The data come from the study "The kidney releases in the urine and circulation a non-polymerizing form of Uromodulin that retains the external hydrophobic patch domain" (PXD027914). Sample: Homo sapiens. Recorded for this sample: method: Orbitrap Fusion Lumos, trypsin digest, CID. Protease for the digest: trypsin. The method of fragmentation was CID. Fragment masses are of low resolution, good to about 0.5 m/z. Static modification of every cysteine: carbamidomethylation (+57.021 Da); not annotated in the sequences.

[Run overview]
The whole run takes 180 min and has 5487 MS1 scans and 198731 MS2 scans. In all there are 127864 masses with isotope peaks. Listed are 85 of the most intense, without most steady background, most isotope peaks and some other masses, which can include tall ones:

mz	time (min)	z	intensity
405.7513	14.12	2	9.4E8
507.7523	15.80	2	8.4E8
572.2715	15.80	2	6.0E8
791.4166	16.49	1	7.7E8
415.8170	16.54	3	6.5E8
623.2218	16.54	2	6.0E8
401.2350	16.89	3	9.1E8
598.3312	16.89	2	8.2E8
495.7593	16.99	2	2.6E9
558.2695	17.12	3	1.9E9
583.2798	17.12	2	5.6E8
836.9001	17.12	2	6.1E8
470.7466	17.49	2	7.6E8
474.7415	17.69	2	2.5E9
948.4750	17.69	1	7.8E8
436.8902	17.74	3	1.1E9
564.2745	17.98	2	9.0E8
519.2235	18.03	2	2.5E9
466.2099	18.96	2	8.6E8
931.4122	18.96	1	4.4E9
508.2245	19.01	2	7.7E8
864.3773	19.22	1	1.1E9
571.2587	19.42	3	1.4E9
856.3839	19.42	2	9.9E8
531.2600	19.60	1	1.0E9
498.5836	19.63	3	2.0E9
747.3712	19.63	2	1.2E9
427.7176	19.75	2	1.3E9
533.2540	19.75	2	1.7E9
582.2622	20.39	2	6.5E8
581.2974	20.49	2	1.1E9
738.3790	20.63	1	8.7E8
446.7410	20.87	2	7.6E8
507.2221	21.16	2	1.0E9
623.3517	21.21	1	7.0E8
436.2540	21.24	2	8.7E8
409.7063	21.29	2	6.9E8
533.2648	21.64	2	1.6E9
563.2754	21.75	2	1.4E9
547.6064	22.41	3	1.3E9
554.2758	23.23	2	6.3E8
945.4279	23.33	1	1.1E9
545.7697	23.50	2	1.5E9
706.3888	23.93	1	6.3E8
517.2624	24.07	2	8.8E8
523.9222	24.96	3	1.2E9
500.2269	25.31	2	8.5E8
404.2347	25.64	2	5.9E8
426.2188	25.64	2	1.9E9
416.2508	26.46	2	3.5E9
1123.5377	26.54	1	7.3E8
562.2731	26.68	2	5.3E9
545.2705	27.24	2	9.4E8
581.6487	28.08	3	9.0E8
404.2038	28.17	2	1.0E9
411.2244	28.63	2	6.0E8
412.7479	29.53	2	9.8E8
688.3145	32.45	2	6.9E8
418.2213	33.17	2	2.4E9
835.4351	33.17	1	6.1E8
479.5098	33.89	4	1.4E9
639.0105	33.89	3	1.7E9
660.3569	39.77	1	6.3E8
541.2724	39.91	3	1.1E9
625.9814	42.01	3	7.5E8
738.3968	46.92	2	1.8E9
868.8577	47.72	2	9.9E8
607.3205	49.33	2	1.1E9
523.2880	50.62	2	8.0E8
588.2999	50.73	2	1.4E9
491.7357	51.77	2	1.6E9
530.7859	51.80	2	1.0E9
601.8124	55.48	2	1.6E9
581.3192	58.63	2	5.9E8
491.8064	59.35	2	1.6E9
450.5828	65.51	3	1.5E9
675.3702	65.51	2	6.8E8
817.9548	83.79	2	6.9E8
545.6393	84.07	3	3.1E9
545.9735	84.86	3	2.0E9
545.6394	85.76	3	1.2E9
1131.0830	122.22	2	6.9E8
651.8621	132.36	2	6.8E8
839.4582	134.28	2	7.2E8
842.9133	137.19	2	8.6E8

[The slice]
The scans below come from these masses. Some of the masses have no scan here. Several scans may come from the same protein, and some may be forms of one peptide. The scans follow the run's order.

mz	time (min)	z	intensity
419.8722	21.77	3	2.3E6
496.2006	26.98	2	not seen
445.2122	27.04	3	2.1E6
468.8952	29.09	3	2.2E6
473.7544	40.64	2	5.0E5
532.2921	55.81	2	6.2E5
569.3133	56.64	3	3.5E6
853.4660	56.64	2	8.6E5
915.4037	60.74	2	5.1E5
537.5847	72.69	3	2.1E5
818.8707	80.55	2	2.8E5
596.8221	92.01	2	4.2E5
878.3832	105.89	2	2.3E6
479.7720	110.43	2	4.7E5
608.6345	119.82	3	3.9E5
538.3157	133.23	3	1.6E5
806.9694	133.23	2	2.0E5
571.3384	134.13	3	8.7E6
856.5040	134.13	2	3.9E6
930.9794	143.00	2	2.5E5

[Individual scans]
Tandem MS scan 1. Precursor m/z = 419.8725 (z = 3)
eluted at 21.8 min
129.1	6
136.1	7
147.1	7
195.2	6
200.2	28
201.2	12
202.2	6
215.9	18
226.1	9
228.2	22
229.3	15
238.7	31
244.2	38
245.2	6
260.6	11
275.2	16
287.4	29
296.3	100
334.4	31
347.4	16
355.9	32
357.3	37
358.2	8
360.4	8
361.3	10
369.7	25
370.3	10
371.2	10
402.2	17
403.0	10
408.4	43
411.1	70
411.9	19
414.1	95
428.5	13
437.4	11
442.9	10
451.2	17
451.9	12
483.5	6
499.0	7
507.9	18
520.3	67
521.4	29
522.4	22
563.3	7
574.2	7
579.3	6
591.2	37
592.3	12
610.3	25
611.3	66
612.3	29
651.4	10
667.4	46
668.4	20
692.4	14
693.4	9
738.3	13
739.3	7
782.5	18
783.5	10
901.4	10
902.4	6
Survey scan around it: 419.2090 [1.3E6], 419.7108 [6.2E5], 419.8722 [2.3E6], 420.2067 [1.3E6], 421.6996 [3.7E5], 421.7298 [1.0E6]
Rank 1: HHNSDFYIPK 99%
Protein: Low affinity immunoglobulin gamma Fc region receptor III-A (FCGR3A, P08637)
Assigned peaks:
129.1 → y1-H2O
136.1 → immonium Y
147.1 → y1
195.2 → b3(2+)
226.1 → y2-H2O
238.7 → b4(2+)
244.2 → y2
275.2 → b2
296.3 → b5(2+)
334.4 → y5(2+)
357.3 → y3
358.2 → y3 13C
369.7 → b6(2+)
371.2 → b3-H2O
414.1 → precursor-H2O(3+)
451.2 → b7(2+)
483.5 → y8-H2O(2+)
499.0 → b8-H2O(2+)
507.9 → b8(2+)
520.3 → y4
521.4 → y4 13C
574.2 → b5-NH3
591.2 → b5
592.3 → b5 13C
667.4 → y5
668.4 → y5 13C
738.3 → b6
739.3 → b6 13C
782.5 → y6
783.5 → y6 13C
901.4 → b7
902.4 → b7 13C

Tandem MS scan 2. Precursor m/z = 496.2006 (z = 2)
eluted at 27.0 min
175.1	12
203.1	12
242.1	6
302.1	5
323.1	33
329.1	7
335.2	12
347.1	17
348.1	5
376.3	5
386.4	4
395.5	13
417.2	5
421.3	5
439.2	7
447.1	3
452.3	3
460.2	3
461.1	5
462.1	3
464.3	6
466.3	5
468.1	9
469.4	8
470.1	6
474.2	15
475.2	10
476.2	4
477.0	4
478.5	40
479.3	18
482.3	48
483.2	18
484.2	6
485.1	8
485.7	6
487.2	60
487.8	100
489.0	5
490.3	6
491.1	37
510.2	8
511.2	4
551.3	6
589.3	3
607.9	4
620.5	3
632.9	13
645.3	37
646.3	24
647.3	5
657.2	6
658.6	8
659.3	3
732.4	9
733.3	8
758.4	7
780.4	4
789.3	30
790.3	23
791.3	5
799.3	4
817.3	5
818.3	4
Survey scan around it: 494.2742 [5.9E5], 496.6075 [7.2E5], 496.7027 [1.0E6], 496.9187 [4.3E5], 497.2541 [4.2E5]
Rank 1: DSGSYFCR 99%
Protein: Low affinity immunoglobulin gamma Fc region receptor III-A (FCGR3A, P08637) (or a close relative)
Assigned peaks:
175.1 → y1 or a2
203.1 → b2
242.1 → b3-H2O
323.1 → y4(2+)
329.1 → b4-H2O
335.2 → y2
347.1 → b4
395.5 → y6(2+)
464.3 → y3-H2O
482.3 → y3
483.2 → y3 13C
487.2 → precursor-H2O(2+)
510.2 → b5
645.3 → y4
657.2 → b6
732.4 → y5
789.3 → y6
799.3 → b7-H2O
817.3 → b7

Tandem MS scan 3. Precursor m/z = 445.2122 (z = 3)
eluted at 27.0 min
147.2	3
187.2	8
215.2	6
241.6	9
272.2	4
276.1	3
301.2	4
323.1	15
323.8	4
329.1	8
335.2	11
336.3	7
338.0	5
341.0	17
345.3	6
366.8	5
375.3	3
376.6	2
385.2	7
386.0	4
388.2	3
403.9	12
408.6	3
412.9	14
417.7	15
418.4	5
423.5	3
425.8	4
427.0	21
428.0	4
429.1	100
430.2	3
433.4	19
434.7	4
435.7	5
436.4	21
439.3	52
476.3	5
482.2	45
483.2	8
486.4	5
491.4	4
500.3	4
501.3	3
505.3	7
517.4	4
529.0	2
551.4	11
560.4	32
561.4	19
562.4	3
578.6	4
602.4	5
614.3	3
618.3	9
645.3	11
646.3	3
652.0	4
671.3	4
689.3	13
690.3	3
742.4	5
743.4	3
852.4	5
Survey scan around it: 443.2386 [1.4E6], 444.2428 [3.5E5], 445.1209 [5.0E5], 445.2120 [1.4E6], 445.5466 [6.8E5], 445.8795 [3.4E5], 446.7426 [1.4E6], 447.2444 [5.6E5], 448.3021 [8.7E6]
Compared with scan 2, this peptide measures about 342.23 Da heavier. The peaks in common include scan 2's y2, y3, y4 and y4(2+). Moved by the same mass: that scan's b4 to 689.3 (b7 here), b5 to 852.4 (b8 here).
Rank 1: TLKDSGSYFCR 98%
Protein: Low affinity immunoglobulin gamma Fc region receptor III-A (FCGR3A, P08637) (or a close relative)
Assigned peaks:
187.2 → a2
215.2 → b2
241.6 → y3(2+)
323.1 → y4(2+)
335.2 → y2
345.3 → b7(2+)
366.8 → y5(2+)
417.7 → b8-H2O(2+)
427.0 → b8(2+)
482.2 → y3
483.2 → y3 13C
500.3 → b9(2+)
551.4 → y9-H2O(2+)
560.4 → y9(2+)
602.4 → b6
645.3 → y4
646.3 → y4 13C
689.3 → b7
690.3 → b7 13C
852.4 → b8

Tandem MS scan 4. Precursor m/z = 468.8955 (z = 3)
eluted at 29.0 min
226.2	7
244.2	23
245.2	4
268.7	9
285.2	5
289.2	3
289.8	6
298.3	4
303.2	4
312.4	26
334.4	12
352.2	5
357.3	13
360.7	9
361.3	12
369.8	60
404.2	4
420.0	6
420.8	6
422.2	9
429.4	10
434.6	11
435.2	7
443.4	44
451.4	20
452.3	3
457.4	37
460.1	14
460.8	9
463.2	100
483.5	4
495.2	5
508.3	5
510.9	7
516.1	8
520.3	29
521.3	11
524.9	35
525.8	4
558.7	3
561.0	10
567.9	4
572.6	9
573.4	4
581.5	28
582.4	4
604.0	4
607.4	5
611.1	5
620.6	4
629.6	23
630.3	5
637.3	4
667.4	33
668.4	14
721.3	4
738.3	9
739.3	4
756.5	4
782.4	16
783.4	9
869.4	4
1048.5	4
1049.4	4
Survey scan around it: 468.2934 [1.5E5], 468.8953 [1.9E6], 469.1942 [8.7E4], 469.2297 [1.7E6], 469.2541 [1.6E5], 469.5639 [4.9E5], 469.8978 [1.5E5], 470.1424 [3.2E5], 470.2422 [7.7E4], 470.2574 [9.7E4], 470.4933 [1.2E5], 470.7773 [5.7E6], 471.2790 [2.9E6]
Relative to scan 1, the neutral mass is about 147.07 Da heavier. The peaks in common include scan 1's y2, y3, y4, y5, y5(2+) and y6. Shifted by that mass, divided by the ion's charge: that scan's b2 to 422.2 (b3 here), b3(2+) to 268.7 (b4(2+) here), b4(2+) to 312.4 (b5(2+) here), b5 to 738.3 (b6 here), b5(2+) to 369.8 (b6(2+) here).
Rank 1: FHHNSDFYIPK 99%
Protein: Low affinity immunoglobulin gamma Fc region receptor III-A (FCGR3A, P08637)
Assigned peaks:
226.2 → y2-H2O
244.2 → y2
268.7 → b4(2+)
285.2 → b2
303.2 → b5-H2O(2+)
312.4 → b5(2+)
334.4 → y5(2+)
357.3 → y3
360.7 → b6-H2O(2+)
369.8 → b6(2+)
404.2 → b3-H2O
422.2 → b3
435.2 → y7(2+)
443.4 → b7(2+)
463.2 → precursor-H2O(3+)
520.3 → y4
521.3 → y4 13C
524.9 → b8(2+)
561.0 → y9(2+)
581.5 → b9(2+)
629.6 → y10(2+) or b10(2+)
667.4 → y5
668.4 → y5 13C
721.3 → b6-NH3
738.3 → b6
739.3 → b6 13C
782.4 → y6
783.4 → y6 13C
869.4 → y7
1048.5 → b8
1049.4 → b8 13C

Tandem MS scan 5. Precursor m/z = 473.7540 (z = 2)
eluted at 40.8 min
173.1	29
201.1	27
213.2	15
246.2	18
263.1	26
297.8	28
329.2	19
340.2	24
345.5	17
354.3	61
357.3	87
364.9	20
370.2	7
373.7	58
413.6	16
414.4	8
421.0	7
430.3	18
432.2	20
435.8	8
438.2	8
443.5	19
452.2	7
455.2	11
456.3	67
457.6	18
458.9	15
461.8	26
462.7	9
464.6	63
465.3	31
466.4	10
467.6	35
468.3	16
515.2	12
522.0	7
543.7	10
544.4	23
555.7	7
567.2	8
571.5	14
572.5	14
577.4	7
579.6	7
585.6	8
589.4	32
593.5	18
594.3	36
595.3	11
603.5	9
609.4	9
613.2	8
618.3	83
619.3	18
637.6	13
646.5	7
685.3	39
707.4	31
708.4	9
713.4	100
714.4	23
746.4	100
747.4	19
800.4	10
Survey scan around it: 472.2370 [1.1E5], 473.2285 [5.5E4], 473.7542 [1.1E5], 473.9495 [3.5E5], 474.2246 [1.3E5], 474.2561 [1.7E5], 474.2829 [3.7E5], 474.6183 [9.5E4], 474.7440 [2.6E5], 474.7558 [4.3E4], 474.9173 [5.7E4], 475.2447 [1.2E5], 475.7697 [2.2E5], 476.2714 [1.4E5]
Rank 1: SLQWGEVK 99%
Protein: Complement factor I (CFI, P05156)
Assigned peaks:
173.1 → a2
201.1 → b2
246.2 → y2
329.2 → b3
373.7 → y6(2+)
430.3 → y7(2+)
432.2 → y4
464.6 → precursor-H2O(2+)
515.2 → b4
618.3 → y5
619.3 → y5 13C
746.4 → y6
747.4 → y6 13C
800.4 → b7

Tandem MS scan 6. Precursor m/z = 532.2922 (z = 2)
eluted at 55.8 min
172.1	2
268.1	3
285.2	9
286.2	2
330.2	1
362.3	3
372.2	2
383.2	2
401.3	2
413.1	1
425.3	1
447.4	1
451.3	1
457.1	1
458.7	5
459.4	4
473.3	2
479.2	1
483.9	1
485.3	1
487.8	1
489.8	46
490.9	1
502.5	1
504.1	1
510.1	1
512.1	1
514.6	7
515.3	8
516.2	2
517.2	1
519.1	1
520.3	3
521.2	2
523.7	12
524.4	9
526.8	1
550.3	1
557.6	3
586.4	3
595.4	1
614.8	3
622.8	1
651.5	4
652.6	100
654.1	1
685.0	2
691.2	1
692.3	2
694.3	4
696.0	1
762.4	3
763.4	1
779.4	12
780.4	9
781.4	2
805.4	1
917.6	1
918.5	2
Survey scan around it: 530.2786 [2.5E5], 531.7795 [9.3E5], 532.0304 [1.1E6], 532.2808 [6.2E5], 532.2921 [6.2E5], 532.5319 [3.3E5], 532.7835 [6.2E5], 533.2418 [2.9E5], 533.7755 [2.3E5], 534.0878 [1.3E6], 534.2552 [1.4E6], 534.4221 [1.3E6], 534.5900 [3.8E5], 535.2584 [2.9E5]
Rank 1: FHQMFLLK 90%
Protein: Nuclear transport factor 2 (NUTF2, P61970)
Assigned peaks:
268.1 → b2-NH3
285.2 → b2
458.7 → y7(2+)
520.3 → y4
651.5 → y5
762.4 → y6-NH3
763.4 → y6-NH3 13C
779.4 → y6

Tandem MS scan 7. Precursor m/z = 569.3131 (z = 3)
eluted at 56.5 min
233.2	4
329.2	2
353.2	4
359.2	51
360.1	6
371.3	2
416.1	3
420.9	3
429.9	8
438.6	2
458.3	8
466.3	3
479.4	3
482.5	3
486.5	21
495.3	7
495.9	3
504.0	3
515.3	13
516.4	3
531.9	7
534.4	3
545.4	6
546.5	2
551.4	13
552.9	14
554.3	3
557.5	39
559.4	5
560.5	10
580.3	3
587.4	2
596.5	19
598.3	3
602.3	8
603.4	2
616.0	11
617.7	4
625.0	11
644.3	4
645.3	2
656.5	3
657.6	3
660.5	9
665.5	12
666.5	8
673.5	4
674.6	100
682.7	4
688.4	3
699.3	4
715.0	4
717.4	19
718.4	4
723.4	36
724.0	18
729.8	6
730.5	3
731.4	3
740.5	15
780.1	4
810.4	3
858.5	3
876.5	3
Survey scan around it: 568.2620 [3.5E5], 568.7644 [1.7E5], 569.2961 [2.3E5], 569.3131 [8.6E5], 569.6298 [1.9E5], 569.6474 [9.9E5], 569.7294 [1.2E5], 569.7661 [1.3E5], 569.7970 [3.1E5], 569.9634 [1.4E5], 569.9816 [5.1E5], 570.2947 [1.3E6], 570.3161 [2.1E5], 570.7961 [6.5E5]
Rank 1: RLIYAASSLQ(deam)SGVPSR 95%
Protein: Immunoglobulin kappa variable 1-17 (IGKV1-17, P01599)
Assigned peaks:
359.2 → y3
360.1 → y3 13C
458.3 → y4
466.3 → y9(2+)
515.3 → y5
516.4 → y5 13C
545.4 → y11(2+)
552.9 → b10(2+)
596.5 → b11(2+)
602.3 → y6
603.4 → y6 13C
616.0 → b12-H2O(2+)
625.0 → b12(2+)
660.5 → a6
665.5 → b13-H2O(2+)
674.6 → b13(2+)
688.4 → b6
723.4 → b14(2+)

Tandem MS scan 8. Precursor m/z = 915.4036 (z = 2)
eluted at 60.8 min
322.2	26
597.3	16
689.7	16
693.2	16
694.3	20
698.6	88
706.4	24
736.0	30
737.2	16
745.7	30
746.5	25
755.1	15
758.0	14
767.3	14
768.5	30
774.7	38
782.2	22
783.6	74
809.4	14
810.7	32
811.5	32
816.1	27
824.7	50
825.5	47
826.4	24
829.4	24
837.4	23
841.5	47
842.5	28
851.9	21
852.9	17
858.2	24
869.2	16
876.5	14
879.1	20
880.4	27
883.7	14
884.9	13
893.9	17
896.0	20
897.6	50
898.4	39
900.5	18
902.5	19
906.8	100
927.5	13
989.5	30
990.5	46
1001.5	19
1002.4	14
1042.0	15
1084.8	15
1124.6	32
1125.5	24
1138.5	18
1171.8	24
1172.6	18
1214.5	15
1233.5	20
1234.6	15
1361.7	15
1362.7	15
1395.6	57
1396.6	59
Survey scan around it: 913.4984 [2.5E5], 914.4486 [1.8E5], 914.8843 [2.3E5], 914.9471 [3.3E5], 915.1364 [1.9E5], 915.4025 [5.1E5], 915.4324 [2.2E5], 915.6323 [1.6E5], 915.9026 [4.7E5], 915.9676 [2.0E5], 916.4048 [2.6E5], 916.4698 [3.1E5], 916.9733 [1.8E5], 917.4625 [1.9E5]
Rank 1: TYGLPCHCPFKEGTY 99%
Protein: Ganglioside GM2 activator (GM2A, P17900)
Assigned peaks:
322.2 → b3
597.3 → y5
698.6 → y11(2+)
755.1 → y12(2+)
774.7 → b13(2+) or y13-H2O(2+)
783.6 → y13(2+)
829.4 → b7
841.5 → y7
842.5 → y7 13C
906.8 → precursor-H2O(2+)
989.5 → b8
1001.5 → y8
1002.4 → y8 13C
1138.5 → y9
1233.5 → b10
1234.6 → b10 13C
1361.7 → b11
1362.7 → b11 13C
1395.6 → y11
1396.6 → y11 13C

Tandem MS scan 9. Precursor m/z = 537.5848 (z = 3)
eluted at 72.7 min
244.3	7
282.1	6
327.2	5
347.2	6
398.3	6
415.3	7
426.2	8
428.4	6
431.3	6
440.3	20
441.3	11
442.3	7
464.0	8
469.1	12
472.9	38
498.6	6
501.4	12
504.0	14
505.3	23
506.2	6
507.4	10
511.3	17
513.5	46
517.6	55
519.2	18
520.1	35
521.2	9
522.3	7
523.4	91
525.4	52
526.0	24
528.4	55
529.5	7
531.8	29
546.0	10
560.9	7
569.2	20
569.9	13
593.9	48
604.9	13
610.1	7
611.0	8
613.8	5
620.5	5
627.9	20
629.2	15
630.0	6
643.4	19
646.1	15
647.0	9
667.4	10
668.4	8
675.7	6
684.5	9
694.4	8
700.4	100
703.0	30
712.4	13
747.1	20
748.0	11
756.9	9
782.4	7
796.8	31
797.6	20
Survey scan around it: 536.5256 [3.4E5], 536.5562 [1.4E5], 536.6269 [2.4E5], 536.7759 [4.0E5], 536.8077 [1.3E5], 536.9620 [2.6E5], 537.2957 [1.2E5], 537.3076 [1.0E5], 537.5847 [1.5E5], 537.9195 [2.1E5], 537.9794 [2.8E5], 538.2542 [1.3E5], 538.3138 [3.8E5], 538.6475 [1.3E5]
Compared with scan 4, the neutral mass is about 206.07 Da heavier. Shared peaks include that scan's y2, y4, y5, y6 and y9(2+). Moved by the same mass, divided by the ion's charge: that scan's b5(2+) to 415.3 (b6(2+) here), b6(2+) to 472.9 (b7(2+) here), b8(2+) to 627.9 (b9(2+) here), b9(2+) to 684.5 (b10(2+) here).
Rank 1: (carb)-YFHHNSDFYIPK 80% / none of these 20%
Protein: Low affinity immunoglobulin gamma Fc region receptor III-A (FCGR3A, P08637), if the peptide is right
Assigned peaks:
244.3 → y2
415.3 → b6(2+)
469.1 → y11(3+)
472.9 → b7(2+)
520.1 → y4
521.2 → y4 13C
531.8 → precursor-H2O(3+)
560.9 → y9(2+)
627.9 → b9(2+)
629.2 → y10(2+)
667.4 → y5
684.5 → b10(2+)
703.0 → y11(2+)
782.4 → y6

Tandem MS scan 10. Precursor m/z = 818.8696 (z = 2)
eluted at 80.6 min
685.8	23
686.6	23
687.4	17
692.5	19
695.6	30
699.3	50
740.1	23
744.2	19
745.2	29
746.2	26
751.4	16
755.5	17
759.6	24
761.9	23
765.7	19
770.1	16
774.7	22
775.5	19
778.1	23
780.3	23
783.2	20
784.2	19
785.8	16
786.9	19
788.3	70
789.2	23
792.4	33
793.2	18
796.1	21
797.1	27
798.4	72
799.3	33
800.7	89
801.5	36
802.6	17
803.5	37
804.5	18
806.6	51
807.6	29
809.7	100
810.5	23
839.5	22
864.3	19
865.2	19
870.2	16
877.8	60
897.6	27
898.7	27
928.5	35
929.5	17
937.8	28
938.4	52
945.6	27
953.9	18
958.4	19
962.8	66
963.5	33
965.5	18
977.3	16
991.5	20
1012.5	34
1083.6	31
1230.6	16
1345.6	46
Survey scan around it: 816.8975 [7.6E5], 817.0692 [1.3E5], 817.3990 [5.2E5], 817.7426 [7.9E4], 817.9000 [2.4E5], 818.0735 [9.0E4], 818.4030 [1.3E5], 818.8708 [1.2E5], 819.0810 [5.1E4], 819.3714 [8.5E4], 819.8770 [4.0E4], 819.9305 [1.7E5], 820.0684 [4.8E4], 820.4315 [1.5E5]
Rank 1: YQDFADVVCYTQK 99%
Protein: Complement factor I (CFI, P05156)
Assigned peaks:
699.3 → y5
798.4 → y6
799.3 → y6 13C
809.7 → precursor-H2O(2+)
839.5 → b7
897.6 → y7
938.4 → b8
1012.5 → y8
1083.6 → y9
1230.6 → y10
1345.6 → y11

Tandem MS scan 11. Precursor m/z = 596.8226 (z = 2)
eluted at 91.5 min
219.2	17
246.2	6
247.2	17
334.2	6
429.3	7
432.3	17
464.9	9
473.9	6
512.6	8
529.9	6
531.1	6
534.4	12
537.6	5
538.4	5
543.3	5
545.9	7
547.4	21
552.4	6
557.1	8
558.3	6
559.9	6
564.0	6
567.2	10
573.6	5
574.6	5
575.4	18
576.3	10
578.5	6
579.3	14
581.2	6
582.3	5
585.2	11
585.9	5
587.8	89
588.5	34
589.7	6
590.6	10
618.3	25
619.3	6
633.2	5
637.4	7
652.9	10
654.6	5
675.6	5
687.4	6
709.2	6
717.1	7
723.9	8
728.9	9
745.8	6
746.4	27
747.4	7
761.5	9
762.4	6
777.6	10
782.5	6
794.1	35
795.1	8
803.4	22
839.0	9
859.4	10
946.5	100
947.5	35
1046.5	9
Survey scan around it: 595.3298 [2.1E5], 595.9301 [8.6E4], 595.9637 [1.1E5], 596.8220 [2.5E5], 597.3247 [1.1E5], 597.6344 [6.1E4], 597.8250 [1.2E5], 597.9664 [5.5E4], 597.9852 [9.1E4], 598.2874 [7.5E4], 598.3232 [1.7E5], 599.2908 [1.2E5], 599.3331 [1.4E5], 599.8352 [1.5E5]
Against scan 5, the neutral mass is about 246.14 Da heavier. The peaks in common include scan 5's y2, y4, y5 and y6. Moved by the same mass: scan 5's b3 to 575.4 (b5 here), b4 to 761.5 (b6 here), b7 to 1046.5 (b9 here).
Rank 1: VFSLQWGEVK 99%
Protein: Complement factor I (CFI, P05156)
Assigned peaks:
219.2 → a2
246.2 → y2
247.2 → b2
334.2 → b3
429.3 → b4-H2O
432.3 → y4
464.9 → y8-H2O(2+)
473.9 → y8(2+)
547.4 → y9(2+) or a5
575.4 → b5
587.8 → precursor-H2O(2+)
618.3 → y5
619.3 → y5 13C
746.4 → y6
747.4 → y6 13C
761.5 → b6
859.4 → y7
946.5 → y8
1046.5 → b9

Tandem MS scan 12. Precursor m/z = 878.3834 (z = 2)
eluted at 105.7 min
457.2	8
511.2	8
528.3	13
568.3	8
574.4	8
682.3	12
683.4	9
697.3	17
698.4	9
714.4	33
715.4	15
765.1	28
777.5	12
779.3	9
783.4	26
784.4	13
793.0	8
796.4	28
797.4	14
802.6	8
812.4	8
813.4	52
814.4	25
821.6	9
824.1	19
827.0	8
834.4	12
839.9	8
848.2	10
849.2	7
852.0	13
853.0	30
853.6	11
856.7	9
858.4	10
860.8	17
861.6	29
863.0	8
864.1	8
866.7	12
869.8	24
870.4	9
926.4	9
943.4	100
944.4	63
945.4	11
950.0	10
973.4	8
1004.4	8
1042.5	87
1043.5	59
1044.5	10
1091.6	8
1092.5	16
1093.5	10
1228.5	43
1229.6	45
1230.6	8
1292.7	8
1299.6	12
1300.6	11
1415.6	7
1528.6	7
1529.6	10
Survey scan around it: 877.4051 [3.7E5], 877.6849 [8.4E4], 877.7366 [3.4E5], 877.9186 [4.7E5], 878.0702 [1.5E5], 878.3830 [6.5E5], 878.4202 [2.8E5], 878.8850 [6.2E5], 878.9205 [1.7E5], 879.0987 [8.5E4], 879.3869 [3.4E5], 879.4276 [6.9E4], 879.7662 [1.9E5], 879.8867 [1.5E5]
Rank 1: NINDAWVCTNDMFR 99%
Protein: Nuclear transport factor 2 (NUTF2, P61970)
Assigned peaks:
457.2 → b4
511.2 → b5-NH3
528.3 → b5
568.3 → y4
682.3 → y5
697.3 → b6-NH3
698.4 → b6-NH3 13C
714.4 → b6
715.4 → b6 13C
765.1 → y12(2+)
783.4 → y6
784.4 → y6 13C
796.4 → b7-NH3
797.4 → b7-NH3 13C
812.4 → y13-H2O(2+)
813.4 → b7
814.4 → b7 13C
821.6 → y13(2+)
926.4 → y7-NH3
943.4 → y7
944.4 → y7 13C
973.4 → b8
1042.5 → y8
1043.5 → y8 13C
1228.5 → y9
1299.6 → y10
1300.6 → y10 13C
1528.6 → y12

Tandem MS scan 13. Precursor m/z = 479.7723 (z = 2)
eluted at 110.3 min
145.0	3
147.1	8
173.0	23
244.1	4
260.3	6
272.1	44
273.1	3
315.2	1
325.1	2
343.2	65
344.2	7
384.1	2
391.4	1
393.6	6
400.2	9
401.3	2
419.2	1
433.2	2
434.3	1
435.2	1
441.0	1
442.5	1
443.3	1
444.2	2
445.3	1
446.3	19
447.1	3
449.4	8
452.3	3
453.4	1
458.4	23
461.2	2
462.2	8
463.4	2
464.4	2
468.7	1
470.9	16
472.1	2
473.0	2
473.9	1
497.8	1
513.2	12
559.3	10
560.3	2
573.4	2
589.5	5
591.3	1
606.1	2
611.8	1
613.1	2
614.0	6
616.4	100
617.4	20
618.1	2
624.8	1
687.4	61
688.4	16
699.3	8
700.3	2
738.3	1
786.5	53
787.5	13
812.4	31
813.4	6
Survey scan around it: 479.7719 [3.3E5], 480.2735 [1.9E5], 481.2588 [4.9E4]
Rank 1: (carb)-EVAGLWIK 90%
Protein: Ganglioside GM2 activator (GM2A, P17900)
Assigned peaks:
145.0 → a1
147.1 → y1
173.0 → b1
244.1 → a2
260.3 → y2
272.1 → b2
343.2 → b3
400.2 → b4
401.3 → b4 13C
446.3 → y3
447.1 → y3 13C
470.9 → precursor-H2O(2+)
513.2 → b5
559.3 → y4
560.3 → y4 13C
616.4 → y5
617.4 → y5 13C
687.4 → y6
688.4 → y6 13C
699.3 → b6
700.3 → b6 13C
786.5 → y7
787.5 → y7 13C
812.4 → b7
813.4 → b7 13C

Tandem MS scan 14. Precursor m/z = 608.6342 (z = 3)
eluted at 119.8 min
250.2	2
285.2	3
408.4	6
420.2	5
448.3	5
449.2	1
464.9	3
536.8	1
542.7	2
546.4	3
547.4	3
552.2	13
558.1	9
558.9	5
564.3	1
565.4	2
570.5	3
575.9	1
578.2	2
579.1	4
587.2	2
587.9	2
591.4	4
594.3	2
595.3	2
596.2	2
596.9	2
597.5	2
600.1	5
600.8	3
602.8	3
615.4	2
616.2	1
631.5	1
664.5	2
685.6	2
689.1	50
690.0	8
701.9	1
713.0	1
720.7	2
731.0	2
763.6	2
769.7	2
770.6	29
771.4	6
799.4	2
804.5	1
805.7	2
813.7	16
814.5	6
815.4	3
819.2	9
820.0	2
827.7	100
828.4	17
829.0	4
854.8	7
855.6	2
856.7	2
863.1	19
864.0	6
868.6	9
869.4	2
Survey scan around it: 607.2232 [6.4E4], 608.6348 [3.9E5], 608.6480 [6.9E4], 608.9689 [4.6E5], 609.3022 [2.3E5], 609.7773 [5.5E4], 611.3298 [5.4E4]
Rank 1: VANYFDWISYHVGRP 99%
Protein: Complement factor I (CFI, P05156)
Assigned peaks:
285.2 → b3
408.4 → y7(2+)
448.3 → b4
449.2 → b4 13C
464.9 → y8(2+)
547.4 → y5-H2O
552.2 → y13(3+)
558.1 → y9(2+)
565.4 → y5
595.3 → b5
615.4 → y10(2+)
689.1 → y11(2+)
770.6 → y12(2+)
819.2 → y13-NH3(2+)
827.7 → y13(2+)
863.1 → y14(2+)

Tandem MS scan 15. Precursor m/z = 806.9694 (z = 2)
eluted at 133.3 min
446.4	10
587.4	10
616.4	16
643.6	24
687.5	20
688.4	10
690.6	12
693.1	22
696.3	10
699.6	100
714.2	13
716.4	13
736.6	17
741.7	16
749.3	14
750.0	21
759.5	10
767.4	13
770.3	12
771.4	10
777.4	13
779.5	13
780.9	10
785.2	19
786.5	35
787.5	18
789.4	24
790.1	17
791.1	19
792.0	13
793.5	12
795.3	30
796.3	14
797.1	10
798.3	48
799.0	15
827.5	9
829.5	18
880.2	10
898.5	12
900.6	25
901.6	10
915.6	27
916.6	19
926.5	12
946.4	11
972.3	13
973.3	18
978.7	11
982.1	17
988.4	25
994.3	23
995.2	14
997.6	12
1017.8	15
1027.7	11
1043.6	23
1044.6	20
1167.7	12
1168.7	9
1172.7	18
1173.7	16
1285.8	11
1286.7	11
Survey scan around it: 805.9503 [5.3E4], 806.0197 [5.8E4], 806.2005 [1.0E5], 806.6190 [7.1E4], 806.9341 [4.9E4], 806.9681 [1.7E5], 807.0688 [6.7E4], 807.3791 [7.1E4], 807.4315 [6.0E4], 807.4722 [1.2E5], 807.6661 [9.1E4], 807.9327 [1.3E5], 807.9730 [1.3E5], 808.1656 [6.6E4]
Relative to scan 13, the neutral mass is about 654.39 Da heavier. Shared peaks include scan 13's y3, y5, y6 and y7. Moved by the same mass: that scan's b1 to 827.5 (b7 here), b2 to 926.5 (b8 here), b3 to 997.6 (b9 here), b5 to 1167.7 (b11 here).
Rank 1: DLVLEKEVAGLWIK 99%
Protein: Ganglioside GM2 activator (GM2A, P17900)
Assigned peaks:
446.4 → y3
616.4 → y5
643.6 → y11(2+)
687.5 → y6
688.4 → y6 13C
693.1 → y12(2+)
786.5 → y7
787.5 → y7 13C
798.3 → precursor-H2O(2+)
827.5 → b7
898.5 → y8-NH3 or a8
915.6 → y8
916.6 → y8 13C
926.5 → b8
997.6 → b9
1043.6 → y9
1044.6 → y9 13C
1167.7 → b11
1168.7 → b11 13C
1172.7 → y10
1173.7 → y10 13C
1285.8 → y11
1286.7 → y11 13C

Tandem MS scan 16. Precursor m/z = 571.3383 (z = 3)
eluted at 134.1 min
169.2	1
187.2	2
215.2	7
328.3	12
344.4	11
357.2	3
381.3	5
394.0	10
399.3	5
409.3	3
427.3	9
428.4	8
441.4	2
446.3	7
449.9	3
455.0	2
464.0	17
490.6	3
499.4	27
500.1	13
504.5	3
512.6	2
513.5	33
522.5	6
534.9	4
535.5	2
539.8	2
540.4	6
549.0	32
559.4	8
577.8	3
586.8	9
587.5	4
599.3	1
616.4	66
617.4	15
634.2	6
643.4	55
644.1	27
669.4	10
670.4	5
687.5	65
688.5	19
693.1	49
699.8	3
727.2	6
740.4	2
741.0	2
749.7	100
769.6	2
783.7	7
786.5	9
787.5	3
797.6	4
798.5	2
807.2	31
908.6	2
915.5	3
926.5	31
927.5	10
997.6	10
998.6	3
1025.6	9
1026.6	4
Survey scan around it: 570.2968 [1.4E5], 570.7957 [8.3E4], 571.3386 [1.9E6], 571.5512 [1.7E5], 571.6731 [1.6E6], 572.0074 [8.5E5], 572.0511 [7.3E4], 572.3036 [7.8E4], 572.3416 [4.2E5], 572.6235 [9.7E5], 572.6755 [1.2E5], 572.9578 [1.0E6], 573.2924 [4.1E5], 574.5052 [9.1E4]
Compared with scan 15, this peptide measures about 99.07 Da heavier. Recurring here: that scan's y3, y5, y6, y7, y8, y11(2+) and y12(2+). Moved by the same mass: scan 15's b7 to 926.5 (b8 here), b8 to 1025.6 (b9 here).
Rank 1: VDLVLEKEVAGLWIK 99%
Protein: Ganglioside GM2 activator (GM2A, P17900)
Assigned peaks:
215.2 → b2
328.3 → b3
344.4 → y6(2+)
394.0 → y7(2+)
409.3 → b4-H2O
427.3 → b4
446.3 → y3
464.0 → b8(2+)
500.1 → y13(3+)
504.5 → b9-H2O(2+)
513.5 → b9(2+)
522.5 → y9(2+)
540.4 → b5
549.0 → b10(2+)
559.4 → y4
586.8 → y10(2+)
616.4 → y5
617.4 → y5 13C
643.4 → y11(2+)
669.4 → b6
687.5 → y6
688.5 → y6 13C
693.1 → y12(2+)
727.2 → b13(2+)
749.7 → y13(2+)
783.7 → b14(2+)
786.5 → y7
787.5 → y7 13C
797.6 → b7
798.5 → b7 13C
807.2 → y14(2+)
915.5 → y8
926.5 → b8
927.5 → b8 13C
1025.6 → b9
1026.6 → b9 13C

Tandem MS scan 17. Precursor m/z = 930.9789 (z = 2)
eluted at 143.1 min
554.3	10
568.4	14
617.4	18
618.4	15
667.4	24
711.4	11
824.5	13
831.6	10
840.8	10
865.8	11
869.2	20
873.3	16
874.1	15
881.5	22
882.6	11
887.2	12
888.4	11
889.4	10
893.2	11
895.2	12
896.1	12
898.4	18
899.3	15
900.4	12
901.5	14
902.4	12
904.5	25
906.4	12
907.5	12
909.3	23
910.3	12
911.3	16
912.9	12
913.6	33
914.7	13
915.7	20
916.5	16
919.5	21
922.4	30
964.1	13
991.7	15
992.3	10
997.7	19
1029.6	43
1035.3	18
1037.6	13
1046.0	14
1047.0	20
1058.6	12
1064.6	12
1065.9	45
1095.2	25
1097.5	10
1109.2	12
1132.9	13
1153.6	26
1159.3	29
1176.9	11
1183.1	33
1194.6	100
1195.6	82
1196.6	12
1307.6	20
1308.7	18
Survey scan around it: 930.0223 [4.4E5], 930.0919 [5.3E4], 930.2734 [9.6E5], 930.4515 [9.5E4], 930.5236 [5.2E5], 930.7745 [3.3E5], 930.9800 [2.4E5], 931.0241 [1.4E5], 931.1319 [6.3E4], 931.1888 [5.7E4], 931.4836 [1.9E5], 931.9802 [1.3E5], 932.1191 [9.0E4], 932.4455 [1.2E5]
Rank 1: VPDLELPSWLTTGNYR 85% / none of these 15%
Protein: Ganglioside GM2 activator (GM2A, P17900)
Assigned peaks:
554.3 → b5
667.4 → b6
711.4 → y6
824.5 → y7
881.5 → y15(2+)
1037.6 → b9
1097.5 → y9
1194.6 → y10
1195.6 → y10 13C
1307.6 → y11
1308.7 → y11 13C

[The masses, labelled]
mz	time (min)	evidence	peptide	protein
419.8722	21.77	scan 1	HHNSDFYIPK	FCGR3A
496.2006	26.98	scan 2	DSGSYFCR	FCGR3A (or a close relative)
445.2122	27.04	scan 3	TLKDSGSYFCR	FCGR3A (or a close relative)
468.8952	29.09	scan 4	FHHNSDFYIPK	FCGR3A
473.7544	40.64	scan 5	SLQWGEVK	CFI
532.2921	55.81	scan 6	FHQMFLLK	NUTF2
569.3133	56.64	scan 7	RLIYAASSLQ(deam)SGVPSR	IGKV1-17
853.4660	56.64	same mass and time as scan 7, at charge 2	RLIYAASSLQ(deam)SGVPSR	IGKV1-17
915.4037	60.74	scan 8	TYGLPCHCPFKEGTY	GM2A
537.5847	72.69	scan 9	(carb)-YFHHNSDFYIPK (uncertain)	FCGR3A, if the peptide is right
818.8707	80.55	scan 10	YQDFADVVCYTQK	CFI
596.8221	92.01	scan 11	VFSLQWGEVK	CFI
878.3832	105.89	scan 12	NINDAWVCTNDMFR	NUTF2
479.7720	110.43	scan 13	(carb)-EVAGLWIK	GM2A
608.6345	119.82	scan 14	VANYFDWISYHVGRP	CFI
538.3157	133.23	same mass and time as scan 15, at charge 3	DLVLEKEVAGLWIK	GM2A
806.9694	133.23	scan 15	DLVLEKEVAGLWIK	GM2A
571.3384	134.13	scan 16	VDLVLEKEVAGLWIK	GM2A
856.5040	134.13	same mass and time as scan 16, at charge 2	VDLVLEKEVAGLWIK	GM2A
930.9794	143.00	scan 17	VPDLELPSWLTTGNYR	GM2A

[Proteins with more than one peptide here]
- Scans 1, 2, 3 and 4: 4 peptides of Low affinity immunoglobulin gamma Fc region receptor III-A (FCGR3A, P08637). These scans cover residues 151-161 and 163-173 of its 254 residues. 2 of the peptides could also come from a close relative. Scan 9 may belong here too.
- Scans 5, 10, 11 and 14: 4 peptides of Complement factor I (CFI, P05156). These scans cover residues 206-218, 481-490 and 562-576 of its 583 residues.
- Scans 6 and 12: 2 peptides of Nuclear transport factor 2 (NUTF2, P61970). These scans cover residues 99-120 of its 127 residues.
- Scans 8, 13, 15, 16 and 17: 5 peptides of Ganglioside GM2 activator (GM2A, P17900). These scans cover residues 82-96, 131-145 and 154-169 of its 193 residues.